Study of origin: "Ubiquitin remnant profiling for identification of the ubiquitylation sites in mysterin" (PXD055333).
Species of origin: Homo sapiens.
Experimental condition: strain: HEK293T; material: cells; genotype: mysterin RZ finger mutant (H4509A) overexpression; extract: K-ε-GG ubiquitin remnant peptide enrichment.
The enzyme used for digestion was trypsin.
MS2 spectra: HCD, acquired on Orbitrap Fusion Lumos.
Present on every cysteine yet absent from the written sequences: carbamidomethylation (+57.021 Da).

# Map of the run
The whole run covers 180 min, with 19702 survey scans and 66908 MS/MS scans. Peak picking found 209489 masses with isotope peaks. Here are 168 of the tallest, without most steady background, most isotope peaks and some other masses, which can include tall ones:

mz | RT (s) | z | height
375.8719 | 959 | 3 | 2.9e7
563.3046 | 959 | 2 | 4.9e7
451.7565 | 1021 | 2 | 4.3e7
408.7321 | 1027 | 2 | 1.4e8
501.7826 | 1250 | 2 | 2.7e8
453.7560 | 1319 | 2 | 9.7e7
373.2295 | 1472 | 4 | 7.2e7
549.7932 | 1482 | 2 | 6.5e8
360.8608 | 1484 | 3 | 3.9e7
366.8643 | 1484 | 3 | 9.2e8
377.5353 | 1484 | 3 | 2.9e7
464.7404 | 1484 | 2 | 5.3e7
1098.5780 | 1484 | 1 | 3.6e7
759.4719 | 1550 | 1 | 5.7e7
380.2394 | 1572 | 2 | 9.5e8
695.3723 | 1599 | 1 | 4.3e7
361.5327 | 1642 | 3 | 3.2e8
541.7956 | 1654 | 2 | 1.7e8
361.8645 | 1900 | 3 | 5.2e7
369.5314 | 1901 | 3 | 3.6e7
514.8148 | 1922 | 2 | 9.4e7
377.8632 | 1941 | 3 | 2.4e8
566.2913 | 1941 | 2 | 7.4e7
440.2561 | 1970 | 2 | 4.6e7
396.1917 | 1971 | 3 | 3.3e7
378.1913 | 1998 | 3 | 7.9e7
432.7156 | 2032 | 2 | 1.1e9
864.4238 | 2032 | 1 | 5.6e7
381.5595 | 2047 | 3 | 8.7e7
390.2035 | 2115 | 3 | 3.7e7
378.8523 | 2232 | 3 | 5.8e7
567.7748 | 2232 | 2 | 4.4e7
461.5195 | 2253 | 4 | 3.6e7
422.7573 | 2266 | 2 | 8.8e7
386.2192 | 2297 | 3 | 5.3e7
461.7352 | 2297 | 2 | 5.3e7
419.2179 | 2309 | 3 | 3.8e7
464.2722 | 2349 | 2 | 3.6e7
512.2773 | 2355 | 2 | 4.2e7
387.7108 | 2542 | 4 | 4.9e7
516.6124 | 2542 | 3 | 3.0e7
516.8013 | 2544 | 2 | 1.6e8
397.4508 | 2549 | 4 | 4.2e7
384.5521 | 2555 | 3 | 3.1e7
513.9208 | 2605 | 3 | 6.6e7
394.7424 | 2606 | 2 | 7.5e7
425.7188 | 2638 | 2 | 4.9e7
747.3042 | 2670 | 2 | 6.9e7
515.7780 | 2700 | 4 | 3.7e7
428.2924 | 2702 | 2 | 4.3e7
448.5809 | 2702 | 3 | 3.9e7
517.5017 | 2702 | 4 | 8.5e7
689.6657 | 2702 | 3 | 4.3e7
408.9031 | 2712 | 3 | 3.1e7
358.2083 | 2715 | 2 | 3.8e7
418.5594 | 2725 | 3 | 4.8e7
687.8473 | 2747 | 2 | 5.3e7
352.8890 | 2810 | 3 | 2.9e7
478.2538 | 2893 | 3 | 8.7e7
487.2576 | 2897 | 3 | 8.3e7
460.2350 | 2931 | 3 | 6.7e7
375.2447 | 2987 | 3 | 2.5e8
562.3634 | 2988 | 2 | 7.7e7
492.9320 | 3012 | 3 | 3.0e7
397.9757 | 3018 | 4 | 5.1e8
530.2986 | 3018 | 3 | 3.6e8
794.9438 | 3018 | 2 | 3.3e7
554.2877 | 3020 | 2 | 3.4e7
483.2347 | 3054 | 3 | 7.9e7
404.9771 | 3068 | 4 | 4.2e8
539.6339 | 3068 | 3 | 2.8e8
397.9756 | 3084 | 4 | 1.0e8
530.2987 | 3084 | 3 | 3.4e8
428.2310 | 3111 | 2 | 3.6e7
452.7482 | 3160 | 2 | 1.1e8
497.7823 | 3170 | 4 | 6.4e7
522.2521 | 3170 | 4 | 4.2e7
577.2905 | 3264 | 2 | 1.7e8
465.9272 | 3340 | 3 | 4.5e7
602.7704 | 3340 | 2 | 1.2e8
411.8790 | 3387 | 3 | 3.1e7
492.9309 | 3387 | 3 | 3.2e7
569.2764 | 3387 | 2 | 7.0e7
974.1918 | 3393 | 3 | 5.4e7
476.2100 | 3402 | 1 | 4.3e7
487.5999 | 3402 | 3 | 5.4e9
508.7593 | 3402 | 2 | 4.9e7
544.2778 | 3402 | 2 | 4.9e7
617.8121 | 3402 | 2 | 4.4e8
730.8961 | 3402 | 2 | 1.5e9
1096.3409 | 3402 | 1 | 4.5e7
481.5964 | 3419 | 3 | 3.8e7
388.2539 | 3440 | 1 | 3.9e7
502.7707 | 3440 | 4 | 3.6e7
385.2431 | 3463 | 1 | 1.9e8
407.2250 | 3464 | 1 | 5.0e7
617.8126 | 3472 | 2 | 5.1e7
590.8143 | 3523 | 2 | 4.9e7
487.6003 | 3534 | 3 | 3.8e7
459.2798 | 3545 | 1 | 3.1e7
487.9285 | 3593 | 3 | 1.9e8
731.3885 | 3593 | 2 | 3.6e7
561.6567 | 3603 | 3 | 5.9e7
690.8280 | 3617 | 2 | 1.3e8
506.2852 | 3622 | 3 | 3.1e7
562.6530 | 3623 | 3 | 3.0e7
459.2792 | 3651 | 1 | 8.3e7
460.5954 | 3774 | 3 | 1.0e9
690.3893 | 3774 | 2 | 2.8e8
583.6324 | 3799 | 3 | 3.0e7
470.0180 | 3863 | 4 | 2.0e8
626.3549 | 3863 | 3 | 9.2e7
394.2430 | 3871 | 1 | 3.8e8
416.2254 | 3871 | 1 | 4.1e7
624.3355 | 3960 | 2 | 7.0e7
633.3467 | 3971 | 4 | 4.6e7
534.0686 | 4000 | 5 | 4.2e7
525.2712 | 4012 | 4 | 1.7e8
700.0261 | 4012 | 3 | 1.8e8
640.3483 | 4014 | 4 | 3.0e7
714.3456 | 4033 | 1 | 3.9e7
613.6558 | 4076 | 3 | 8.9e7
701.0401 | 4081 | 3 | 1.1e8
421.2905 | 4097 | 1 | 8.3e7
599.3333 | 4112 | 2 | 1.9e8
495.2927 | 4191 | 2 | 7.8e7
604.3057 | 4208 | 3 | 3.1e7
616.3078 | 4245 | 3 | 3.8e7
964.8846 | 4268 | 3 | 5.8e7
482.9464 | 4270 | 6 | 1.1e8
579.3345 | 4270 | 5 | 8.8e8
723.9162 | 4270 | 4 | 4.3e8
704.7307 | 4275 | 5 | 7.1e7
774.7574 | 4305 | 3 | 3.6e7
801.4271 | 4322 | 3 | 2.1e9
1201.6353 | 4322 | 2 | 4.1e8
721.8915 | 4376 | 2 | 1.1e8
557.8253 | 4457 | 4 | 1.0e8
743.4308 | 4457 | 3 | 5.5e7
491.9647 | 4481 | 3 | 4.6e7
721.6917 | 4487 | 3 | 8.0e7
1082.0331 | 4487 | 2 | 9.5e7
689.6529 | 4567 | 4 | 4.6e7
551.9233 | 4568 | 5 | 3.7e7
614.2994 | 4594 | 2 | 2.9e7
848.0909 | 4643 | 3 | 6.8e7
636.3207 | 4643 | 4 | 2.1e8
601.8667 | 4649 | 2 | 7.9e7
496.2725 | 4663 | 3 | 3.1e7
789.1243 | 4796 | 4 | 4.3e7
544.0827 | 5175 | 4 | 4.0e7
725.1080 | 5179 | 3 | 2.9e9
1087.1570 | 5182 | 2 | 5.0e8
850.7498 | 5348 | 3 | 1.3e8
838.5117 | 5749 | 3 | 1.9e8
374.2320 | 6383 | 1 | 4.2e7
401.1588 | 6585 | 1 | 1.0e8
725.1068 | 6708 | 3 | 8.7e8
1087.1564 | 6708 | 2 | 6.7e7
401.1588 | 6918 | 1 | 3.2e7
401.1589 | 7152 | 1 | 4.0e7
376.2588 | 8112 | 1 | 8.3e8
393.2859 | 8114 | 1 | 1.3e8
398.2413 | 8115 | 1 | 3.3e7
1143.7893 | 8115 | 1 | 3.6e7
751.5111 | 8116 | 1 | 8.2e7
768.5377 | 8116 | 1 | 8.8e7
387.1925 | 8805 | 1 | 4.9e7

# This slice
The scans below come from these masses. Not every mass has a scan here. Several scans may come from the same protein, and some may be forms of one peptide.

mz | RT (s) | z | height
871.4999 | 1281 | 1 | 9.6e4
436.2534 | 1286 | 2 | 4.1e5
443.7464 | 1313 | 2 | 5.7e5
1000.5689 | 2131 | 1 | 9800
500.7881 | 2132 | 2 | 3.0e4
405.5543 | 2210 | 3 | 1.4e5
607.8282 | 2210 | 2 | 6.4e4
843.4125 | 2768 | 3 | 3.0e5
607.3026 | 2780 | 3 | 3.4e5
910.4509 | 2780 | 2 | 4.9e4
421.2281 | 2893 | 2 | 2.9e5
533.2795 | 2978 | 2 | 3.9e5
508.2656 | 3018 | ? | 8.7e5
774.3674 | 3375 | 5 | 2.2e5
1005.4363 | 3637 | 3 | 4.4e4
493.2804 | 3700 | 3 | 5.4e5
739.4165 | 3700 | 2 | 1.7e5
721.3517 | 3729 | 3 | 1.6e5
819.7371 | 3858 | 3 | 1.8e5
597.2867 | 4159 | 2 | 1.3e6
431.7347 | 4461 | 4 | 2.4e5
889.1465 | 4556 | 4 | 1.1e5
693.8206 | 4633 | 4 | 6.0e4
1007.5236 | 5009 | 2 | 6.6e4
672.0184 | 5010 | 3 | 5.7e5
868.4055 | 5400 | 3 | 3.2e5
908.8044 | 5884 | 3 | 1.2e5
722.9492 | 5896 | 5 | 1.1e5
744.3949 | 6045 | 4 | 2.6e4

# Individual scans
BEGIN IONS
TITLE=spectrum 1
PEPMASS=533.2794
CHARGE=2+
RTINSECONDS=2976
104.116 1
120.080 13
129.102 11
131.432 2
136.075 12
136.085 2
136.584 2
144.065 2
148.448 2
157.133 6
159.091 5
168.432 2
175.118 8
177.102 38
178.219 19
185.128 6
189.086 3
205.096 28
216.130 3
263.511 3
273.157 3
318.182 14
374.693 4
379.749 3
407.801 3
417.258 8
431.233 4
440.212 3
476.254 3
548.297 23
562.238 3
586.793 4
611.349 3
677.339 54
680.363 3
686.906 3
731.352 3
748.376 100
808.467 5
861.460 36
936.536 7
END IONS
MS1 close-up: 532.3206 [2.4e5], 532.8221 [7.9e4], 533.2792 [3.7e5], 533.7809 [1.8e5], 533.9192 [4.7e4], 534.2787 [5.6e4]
Top candidate: GFLAEMK(gg)R - 0.99
From: Retrotransposon Gag-like protein 8A (RTL8A, Q9BWD3) (or a close relative)
Ion assignments: {"immonium F": 120.08, "internal-LA-CO": 157.13, "y1": 175.12, "a2": 177.10, "internal-LA": 185.13, "b2": 205.10, "b3": 318.18, "y5^2": 374.69, "y2": 417.26, "y6^2": 431.23, "y3": 548.30, "y4": 677.34, "y5-NH3": 731.35, "y5": 748.38, "y6": 861.46}

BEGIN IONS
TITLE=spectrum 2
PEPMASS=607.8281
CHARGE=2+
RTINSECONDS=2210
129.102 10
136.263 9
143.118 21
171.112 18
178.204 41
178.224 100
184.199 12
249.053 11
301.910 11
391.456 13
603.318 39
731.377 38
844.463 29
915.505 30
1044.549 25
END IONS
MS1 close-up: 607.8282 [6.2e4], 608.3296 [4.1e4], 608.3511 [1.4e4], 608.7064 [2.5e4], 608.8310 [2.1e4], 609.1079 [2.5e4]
Top candidate: AVEALQGEK(gg)R - 0.99
From: Mitotic checkpoint serine/threonine-protein kinase BUB1 beta (BUB1B, O60566)
Ion assignments: {"a2": 143.12, "b2": 171.11, "y4": 603.32, "y5": 731.38, "y6": 844.46, "y7": 915.51, "y8": 1044.55}

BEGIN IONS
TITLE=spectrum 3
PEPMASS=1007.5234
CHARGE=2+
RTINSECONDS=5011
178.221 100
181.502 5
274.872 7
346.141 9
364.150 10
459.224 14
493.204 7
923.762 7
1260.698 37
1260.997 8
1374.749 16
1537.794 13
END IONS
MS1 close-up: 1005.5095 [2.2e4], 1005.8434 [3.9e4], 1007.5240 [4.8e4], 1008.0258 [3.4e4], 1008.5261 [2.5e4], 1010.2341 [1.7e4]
Top candidate: DFTIYNPNLLTASK(gg)FR - 0.90
From: Vang-like protein 1 (VANGL1, Q8TAA9)
Ion assignments: {"b3-H2O": 346.14, "b3": 364.15, "b4-H2O": 459.22, "y10": 1260.70, "y11": 1374.75, "y12": 1537.79}

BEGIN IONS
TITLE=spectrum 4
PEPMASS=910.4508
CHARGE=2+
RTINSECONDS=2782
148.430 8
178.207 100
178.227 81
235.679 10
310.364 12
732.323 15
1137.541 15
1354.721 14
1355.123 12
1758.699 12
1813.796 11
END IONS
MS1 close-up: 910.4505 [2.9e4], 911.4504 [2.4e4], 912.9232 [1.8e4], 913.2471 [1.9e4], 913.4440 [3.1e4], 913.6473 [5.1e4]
Top candidate: LQEAQLYK(gg)EEGNQR - 0.60
From: Tetratricopeptide repeat protein 9C (TTC9C, Q8N5M4), if the peptide is right
Ion assignments: {"y6": 732.32, "y8": 1137.54}

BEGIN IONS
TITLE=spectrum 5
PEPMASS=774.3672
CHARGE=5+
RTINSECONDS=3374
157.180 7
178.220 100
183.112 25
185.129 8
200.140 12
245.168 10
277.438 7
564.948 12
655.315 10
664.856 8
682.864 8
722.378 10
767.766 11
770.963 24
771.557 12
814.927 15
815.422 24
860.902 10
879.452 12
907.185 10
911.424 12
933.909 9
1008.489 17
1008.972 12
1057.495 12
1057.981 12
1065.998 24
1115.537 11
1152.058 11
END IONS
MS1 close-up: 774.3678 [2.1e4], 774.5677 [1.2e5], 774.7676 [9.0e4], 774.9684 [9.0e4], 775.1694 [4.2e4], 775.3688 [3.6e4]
Top candidate: QVDGDNSHVEMK(gg)LAVDEEENADNNTKANVTKPK(gg) - 0.20 / QVDGDNSHVEMK(gg)LAVDEEENADNNTKANVTK(gg)PK - 0.10 / QVDGDNSHVEMK(gg)LAVDEEENADNNTK(gg)ANVTKPK - 0.05
From: Transferrin receptor protein 1 (TFRC, P02786), if the peptide is right
Ion assignments for the leading candidate: {"a2": 200.14, "y11^2": 664.86, "y12^2": 722.38, "parent-NH3^5": 770.96, "y14^2": 814.93, "y14^2 isotope": 815.42, "b15-NH3^2": 860.90, "y15^2": 879.45, "y17^2": 1008.49, "y18-NH3^2": 1057.50, "y18^2": 1066.00, "y19^2": 1115.54}

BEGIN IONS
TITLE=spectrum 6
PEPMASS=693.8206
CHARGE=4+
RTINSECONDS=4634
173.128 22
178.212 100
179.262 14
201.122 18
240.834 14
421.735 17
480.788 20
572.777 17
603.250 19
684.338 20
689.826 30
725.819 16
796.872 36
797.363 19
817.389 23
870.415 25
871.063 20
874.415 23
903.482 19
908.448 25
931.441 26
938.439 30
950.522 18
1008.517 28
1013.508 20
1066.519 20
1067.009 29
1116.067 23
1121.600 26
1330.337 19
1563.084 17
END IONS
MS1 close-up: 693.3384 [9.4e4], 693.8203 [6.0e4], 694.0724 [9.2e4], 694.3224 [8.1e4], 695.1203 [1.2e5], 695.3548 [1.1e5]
Top candidate: FFGPGEFDPSVDVYAMK(gg)SHESSPK - 0.80 / FFGPGEFDPSVDVYAMKSHESSPK(gg) - 0.10
From: Phosphatidylinositol 5-phosphate 4-kinase type-2 beta (PIP4K2B, P78356)
Ion assignments for the leading candidate: {"y9^2": 572.78, "y6": 684.34, "y11^2": 689.83, "y13^2": 796.87, "y16^2": 938.44, "y8": 1013.51}

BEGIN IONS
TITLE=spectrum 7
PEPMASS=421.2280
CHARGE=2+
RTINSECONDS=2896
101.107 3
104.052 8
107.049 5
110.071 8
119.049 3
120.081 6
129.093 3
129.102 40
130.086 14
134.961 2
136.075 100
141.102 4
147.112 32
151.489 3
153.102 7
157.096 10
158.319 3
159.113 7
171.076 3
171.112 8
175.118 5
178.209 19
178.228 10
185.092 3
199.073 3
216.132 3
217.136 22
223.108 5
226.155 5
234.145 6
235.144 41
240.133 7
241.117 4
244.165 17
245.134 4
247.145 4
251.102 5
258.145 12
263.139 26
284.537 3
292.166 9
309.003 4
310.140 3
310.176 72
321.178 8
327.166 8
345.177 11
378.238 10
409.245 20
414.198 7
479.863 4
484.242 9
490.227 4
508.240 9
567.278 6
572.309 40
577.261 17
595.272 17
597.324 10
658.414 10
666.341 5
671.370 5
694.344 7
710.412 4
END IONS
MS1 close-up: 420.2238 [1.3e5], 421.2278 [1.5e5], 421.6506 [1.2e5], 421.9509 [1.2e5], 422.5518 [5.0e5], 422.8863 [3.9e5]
Top candidate: MLIYSSK - 0.45 / MLLYSSK - 0.45
From: Golgi reassembly-stacking protein 2 (GORASP2, Q9H8Y8) (or a close relative)
Ion assignments for the leading candidate: {"immonium K": 101.11, "immonium M": 104.05, "y1-H2O": 129.10, "y1-NH3": 130.09, "immonium Y": 136.08, "y1": 147.11, "y2-H2O": 216.13, "a2": 217.14, "y2": 234.15, "b2": 245.13, "y3": 321.18, "y4": 484.24, "y5": 597.32, "y6": 710.41}

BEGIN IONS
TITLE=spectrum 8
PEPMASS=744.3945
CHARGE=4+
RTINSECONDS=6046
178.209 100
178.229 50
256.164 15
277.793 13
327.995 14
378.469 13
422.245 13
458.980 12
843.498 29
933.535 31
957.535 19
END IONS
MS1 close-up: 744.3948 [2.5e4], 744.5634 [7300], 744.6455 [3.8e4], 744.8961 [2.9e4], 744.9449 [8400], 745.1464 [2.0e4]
Top candidate: AALVVLENYYK(gg)DFTIYNPNLLTASK - 0.60
From: Vang-like protein 1 (VANGL1, Q8TAA9), if the peptide is right
Ion assignments: {"b3": 256.16, "y8^2": 422.25, "y8": 843.50, "y9": 957.54}

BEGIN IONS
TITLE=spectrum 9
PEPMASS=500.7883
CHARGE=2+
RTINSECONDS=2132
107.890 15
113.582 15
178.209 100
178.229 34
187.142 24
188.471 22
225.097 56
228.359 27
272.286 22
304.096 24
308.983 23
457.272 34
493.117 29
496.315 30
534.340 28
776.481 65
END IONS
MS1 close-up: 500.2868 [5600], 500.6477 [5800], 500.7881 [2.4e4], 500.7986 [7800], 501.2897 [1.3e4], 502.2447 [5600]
Top candidate: SHK(gg)FVLR - 0.99
From: Vang-like protein 1 (VANGL1, Q8TAA9)
Ion assignments: {"b2": 225.10, "y6^2": 457.27, "y4": 534.34, "y5": 776.48}

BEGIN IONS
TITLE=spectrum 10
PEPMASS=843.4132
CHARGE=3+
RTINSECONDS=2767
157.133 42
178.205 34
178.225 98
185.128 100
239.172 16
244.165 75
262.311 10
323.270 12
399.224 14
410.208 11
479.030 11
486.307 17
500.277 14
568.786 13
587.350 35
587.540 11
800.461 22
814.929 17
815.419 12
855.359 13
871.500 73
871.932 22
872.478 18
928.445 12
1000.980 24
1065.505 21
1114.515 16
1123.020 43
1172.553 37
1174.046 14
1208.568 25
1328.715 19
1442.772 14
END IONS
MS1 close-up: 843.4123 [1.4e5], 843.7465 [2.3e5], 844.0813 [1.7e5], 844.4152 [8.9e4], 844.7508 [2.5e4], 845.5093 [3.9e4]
Top candidate: no peptide assigned

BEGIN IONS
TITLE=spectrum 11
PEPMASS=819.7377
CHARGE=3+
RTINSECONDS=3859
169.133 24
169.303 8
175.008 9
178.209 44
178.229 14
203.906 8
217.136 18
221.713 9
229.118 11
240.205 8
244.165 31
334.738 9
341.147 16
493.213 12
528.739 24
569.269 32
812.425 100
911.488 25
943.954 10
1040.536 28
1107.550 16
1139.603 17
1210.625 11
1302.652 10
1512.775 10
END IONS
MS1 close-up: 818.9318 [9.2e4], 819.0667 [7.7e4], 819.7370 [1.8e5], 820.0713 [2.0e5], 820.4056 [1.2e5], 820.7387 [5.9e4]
Top candidate: LMPENPTYAETAVEVPNK(gg)DPK - 0.90
From: E3 ubiquitin-protein ligase listerin (LTN1, O94822)
Ion assignments: {"a2": 217.14, "internal-VE": 229.12, "y2": 244.17, "internal-PEN": 341.15, "internal-PNK(gg)D": 569.27, "y6": 812.43, "y7": 911.49, "y8": 1040.54, "y9": 1139.60}

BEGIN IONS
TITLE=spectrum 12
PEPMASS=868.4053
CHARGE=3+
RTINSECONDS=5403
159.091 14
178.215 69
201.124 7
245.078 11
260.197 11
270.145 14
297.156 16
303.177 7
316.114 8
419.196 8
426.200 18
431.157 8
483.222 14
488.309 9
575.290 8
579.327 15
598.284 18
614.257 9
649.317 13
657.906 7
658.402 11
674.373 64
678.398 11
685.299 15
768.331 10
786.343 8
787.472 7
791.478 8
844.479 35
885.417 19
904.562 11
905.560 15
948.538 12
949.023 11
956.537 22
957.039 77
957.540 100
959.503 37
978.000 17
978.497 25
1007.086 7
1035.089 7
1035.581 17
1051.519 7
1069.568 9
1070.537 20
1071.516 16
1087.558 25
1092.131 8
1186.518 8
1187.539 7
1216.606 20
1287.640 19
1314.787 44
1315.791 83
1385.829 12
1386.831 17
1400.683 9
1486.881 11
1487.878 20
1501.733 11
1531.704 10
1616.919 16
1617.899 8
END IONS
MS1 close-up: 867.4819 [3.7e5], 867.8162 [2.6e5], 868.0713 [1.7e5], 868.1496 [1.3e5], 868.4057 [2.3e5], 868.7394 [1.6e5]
Top candidate: unassigned

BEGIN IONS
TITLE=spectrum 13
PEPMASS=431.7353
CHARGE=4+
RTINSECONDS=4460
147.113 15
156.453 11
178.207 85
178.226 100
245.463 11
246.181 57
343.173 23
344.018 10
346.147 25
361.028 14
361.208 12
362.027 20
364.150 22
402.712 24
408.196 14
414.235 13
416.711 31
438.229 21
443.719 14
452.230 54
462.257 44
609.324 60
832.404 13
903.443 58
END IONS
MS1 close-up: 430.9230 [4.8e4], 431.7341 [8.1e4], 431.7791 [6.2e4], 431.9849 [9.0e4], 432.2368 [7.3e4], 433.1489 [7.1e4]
Top candidate: KGTHFNFAIVFTDVK - 0.99
From: Histone deacetylase complex subunit SAP18 (SAP18, O00422)
Ion assignments: {"y1": 147.11, "y2": 246.18, "b6^2": 343.17, "y3": 361.21, "internal-FTD": 364.15, "b7-NH3^2": 408.20, "b7^2": 416.71, "b8-NH3^2": 443.72, "b8^2": 452.23, "y4": 462.26, "y5": 609.32, "b7": 832.40, "b8": 903.44}

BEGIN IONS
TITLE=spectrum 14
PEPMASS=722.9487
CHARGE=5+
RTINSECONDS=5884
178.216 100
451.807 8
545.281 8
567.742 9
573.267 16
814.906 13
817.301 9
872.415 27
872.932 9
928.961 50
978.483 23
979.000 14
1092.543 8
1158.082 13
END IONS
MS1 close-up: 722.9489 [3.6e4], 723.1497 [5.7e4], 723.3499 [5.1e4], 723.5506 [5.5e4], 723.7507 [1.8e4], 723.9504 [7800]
Top candidate: no confident match

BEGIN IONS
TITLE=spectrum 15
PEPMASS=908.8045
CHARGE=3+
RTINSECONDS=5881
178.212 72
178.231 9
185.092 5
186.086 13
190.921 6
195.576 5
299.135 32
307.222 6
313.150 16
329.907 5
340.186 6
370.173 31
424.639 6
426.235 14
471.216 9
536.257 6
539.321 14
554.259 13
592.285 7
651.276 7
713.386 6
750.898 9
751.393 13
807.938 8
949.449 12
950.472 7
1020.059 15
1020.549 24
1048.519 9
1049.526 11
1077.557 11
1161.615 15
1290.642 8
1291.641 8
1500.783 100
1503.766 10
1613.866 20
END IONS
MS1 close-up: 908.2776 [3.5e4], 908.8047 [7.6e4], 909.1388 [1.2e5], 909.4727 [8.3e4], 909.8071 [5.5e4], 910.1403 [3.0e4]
Top candidate: (ac)-AANATTNPSQLLPLELVDK(gg)CIGSR - 0.99
From: U6 snRNA-associated Sm-like protein LSm5 (LSM5, Q9Y4Y9)
Ion assignments: {"b2": 185.09, "internal-AN": 186.09, "b3": 299.14, "internal-TNP": 313.15, "internal-PLE": 340.19, "b4": 370.17, "internal-PSQL": 426.24, "b5": 471.22, "internal-PSQLL": 539.32, "b6-H2O": 554.26, "y5": 592.29, "y12^2": 750.90, "y12^2 isotope": 751.39, "y7": 949.45, "y17^2": 1020.06, "y8": 1048.52, "y8 isotope": 1049.53, "y9": 1161.62, "y10": 1290.64, "y10 isotope": 1291.64, "y12": 1500.78, "y13": 1613.87}

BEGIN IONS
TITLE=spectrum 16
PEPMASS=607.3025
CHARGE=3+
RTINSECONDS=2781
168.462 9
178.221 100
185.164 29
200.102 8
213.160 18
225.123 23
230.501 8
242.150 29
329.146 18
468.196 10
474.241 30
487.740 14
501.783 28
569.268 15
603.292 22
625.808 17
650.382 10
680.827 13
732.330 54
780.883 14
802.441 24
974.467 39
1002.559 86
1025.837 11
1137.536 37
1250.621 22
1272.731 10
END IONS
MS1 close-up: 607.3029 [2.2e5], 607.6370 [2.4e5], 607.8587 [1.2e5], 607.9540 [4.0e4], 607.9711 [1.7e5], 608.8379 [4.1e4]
Top candidate: LQEAQLYK(gg)EEGNQR - 0.99
From: Tetratricopeptide repeat protein 9C (TTC9C, Q8N5M4)
Ion assignments: {"internal-AQ": 200.10, "b2-NH3": 225.12, "b2": 242.15, "internal-QEA": 329.15, "y4": 474.24, "y7^2": 487.74, "y8^2": 569.27, "y5": 603.29, "y9^2": 625.81, "y10-H2O^2": 680.83, "y6": 732.33, "y12-H2O^2": 780.88, "y7": 974.47, "y8": 1137.54, "y9": 1250.62}

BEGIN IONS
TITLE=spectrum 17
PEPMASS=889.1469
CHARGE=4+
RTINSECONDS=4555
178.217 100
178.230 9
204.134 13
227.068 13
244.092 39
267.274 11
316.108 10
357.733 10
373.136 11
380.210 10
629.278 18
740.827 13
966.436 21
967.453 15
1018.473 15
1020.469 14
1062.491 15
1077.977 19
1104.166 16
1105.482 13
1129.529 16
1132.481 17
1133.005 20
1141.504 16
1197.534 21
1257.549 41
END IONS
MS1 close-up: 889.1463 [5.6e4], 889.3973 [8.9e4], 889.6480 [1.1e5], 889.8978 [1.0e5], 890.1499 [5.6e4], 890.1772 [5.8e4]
Top candidate: DQEEGVMEK(gg)LQNGDLDHMIPQHCSSELDGK - 0.60
From: Metal cation symporter ZIP14 (SLC39A14, Q15043), if the peptide is right
Ion assignments: {"y2": 204.13, "b2-NH3": 227.07, "b2": 244.09, "b3": 373.14, "y11^2": 629.28, "y28^3": 1104.17, "y20-NH3^2": 1132.48, "b20^2": 1197.53, "y11": 1257.55}

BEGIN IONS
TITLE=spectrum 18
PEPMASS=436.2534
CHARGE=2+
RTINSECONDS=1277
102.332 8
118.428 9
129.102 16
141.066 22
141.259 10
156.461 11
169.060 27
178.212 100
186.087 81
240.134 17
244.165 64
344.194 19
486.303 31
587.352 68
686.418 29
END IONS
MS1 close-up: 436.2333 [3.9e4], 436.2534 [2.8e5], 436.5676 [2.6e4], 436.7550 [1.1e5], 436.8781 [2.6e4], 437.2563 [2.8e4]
Top candidate: ANVTK(gg)PK - 0.99
From: Transferrin receptor protein 1 (TFRC, P02786)
Ion assignments: {"y1-H2O": 129.10, "b2-NH3": 169.06, "b2": 186.09, "y2": 244.17, "internal-TK(gg)": 344.19, "y3": 486.30, "y4": 587.35, "y5": 686.42}

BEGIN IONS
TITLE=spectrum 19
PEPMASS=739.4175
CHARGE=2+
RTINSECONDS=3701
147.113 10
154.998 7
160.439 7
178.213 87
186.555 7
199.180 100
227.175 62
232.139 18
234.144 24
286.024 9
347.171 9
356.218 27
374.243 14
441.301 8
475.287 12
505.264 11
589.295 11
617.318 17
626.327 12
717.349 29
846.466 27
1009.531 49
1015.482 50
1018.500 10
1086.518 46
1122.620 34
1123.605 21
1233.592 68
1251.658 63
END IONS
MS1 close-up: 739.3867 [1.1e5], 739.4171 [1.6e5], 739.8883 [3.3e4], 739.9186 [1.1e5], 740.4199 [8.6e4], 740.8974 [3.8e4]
Top candidate: LIELYK(gg)EAGISK - 0.99
From: Transaldolase (TALDO1, P37837)
Ion assignments: {"y1": 147.11, "a2": 199.18, "b2": 227.18, "y2": 234.14, "b3": 356.22, "y5": 475.29, "y8^2": 505.26, "y10^2": 626.33, "y7": 846.47, "y8": 1009.53, "y9": 1122.62, "y10": 1251.66}

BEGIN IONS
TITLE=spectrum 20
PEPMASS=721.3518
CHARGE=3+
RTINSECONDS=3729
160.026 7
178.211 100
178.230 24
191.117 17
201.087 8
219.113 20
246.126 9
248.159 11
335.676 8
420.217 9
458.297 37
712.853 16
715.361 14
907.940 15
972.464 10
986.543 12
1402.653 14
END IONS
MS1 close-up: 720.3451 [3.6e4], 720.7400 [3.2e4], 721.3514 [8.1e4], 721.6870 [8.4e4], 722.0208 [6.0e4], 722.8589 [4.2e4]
Top candidate: FAEGK(gg)LFEETGHEDPITK - 0.90
From: Prolyl endopeptidase-like (PREPL, Q4J6C6)
Ion assignments: {"a2": 191.12, "internal-AE": 201.09, "b2": 219.11, "y2": 248.16, "y7^2": 420.22, "y4": 458.30, "parent-H2O^3": 715.36, "y15^2": 907.94, "y16^2": 972.46, "y12": 1402.65}

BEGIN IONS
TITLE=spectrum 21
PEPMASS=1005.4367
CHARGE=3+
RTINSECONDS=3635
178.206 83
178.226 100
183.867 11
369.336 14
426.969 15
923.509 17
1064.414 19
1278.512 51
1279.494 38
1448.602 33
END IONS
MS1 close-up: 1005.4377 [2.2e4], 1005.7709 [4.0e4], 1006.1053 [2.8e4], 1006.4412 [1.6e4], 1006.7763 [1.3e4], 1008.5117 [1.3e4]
Top candidate: (pyro)-QVDGDNSHVEM(ox)K(gg)LAVDEEENADNNTK - 0.60
From: Transferrin receptor protein 1 (TFRC, P02786), if the peptide is right
Ion assignments: {"b10": 1064.41, "y11": 1278.51, "y13": 1448.60}

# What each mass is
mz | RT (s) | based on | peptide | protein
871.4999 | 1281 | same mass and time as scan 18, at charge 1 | ANVTK(gg)PK | TFRC
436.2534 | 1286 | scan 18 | ANVTK(gg)PK | TFRC
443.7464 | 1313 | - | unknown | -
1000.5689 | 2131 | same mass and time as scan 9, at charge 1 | SHK(gg)FVLR | VANGL1
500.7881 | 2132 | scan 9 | SHK(gg)FVLR | VANGL1
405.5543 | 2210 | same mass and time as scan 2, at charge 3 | AVEALQGEK(gg)R | BUB1B
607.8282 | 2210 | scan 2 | AVEALQGEK(gg)R | BUB1B
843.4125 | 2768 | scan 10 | unknown | -
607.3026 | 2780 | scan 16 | LQEAQLYK(gg)EEGNQR | TTC9C
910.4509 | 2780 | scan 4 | LQEAQLYK(gg)EEGNQR (uncertain) | TTC9C, if the peptide is right
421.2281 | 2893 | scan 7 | MLIYSSK (I or L uncertain) | GORASP2 (or a close relative)
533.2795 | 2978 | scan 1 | GFLAEMK(gg)R | RTL8A (or a close relative)
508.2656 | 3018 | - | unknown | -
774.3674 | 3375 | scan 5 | QVDGDNSHVEMK(gg)LAVDEEENADNNTKANVTKPK(gg) (only a guess) | TFRC, if the peptide is right
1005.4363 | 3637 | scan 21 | (pyro)-QVDGDNSHVEM(ox)K(gg)LAVDEEENADNNTK (uncertain) | TFRC, if the peptide is right
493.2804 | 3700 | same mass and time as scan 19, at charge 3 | LIELYK(gg)EAGISK | TALDO1
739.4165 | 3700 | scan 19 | LIELYK(gg)EAGISK | TALDO1
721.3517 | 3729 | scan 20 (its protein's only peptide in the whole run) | FAEGK(gg)LFEETGHEDPITK | PREPL (rests on one peptide)
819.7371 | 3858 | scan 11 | LMPENPTYAETAVEVPNK(gg)DPK | LTN1
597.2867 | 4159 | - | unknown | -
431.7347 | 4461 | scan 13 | KGTHFNFAIVFTDVK | SAP18
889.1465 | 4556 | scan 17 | DQEEGVMEK(gg)LQNGDLDHMIPQHCSSELDGK (uncertain) | SLC39A14, if the peptide is right
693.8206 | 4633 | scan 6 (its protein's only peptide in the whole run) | FFGPGEFDPSVDVYAMK(gg)SHESSPK (site uncertain) | PIP4K2B (rests on one peptide)
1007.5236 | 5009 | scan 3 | DFTIYNPNLLTASK(gg)FR | VANGL1
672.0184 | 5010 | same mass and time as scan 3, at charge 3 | DFTIYNPNLLTASK(gg)FR | VANGL1
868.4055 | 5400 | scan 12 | unknown | -
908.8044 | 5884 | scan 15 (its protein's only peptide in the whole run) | (ac)-AANATTNPSQLLPLELVDK(gg)CIGSR | LSM5 (rests on one peptide)
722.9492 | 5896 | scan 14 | unknown | -
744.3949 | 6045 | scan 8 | AALVVLENYYK(gg)DFTIYNPNLLTASK (uncertain) | VANGL1, if the peptide is right

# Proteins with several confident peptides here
- Scans 3 and 9: 2 peptides of Vang-like protein 1 (VANGL1, Q8TAA9). These scans cover residues 286-301 and 511-517 of its 524 residues. Scan 8 may belong here too.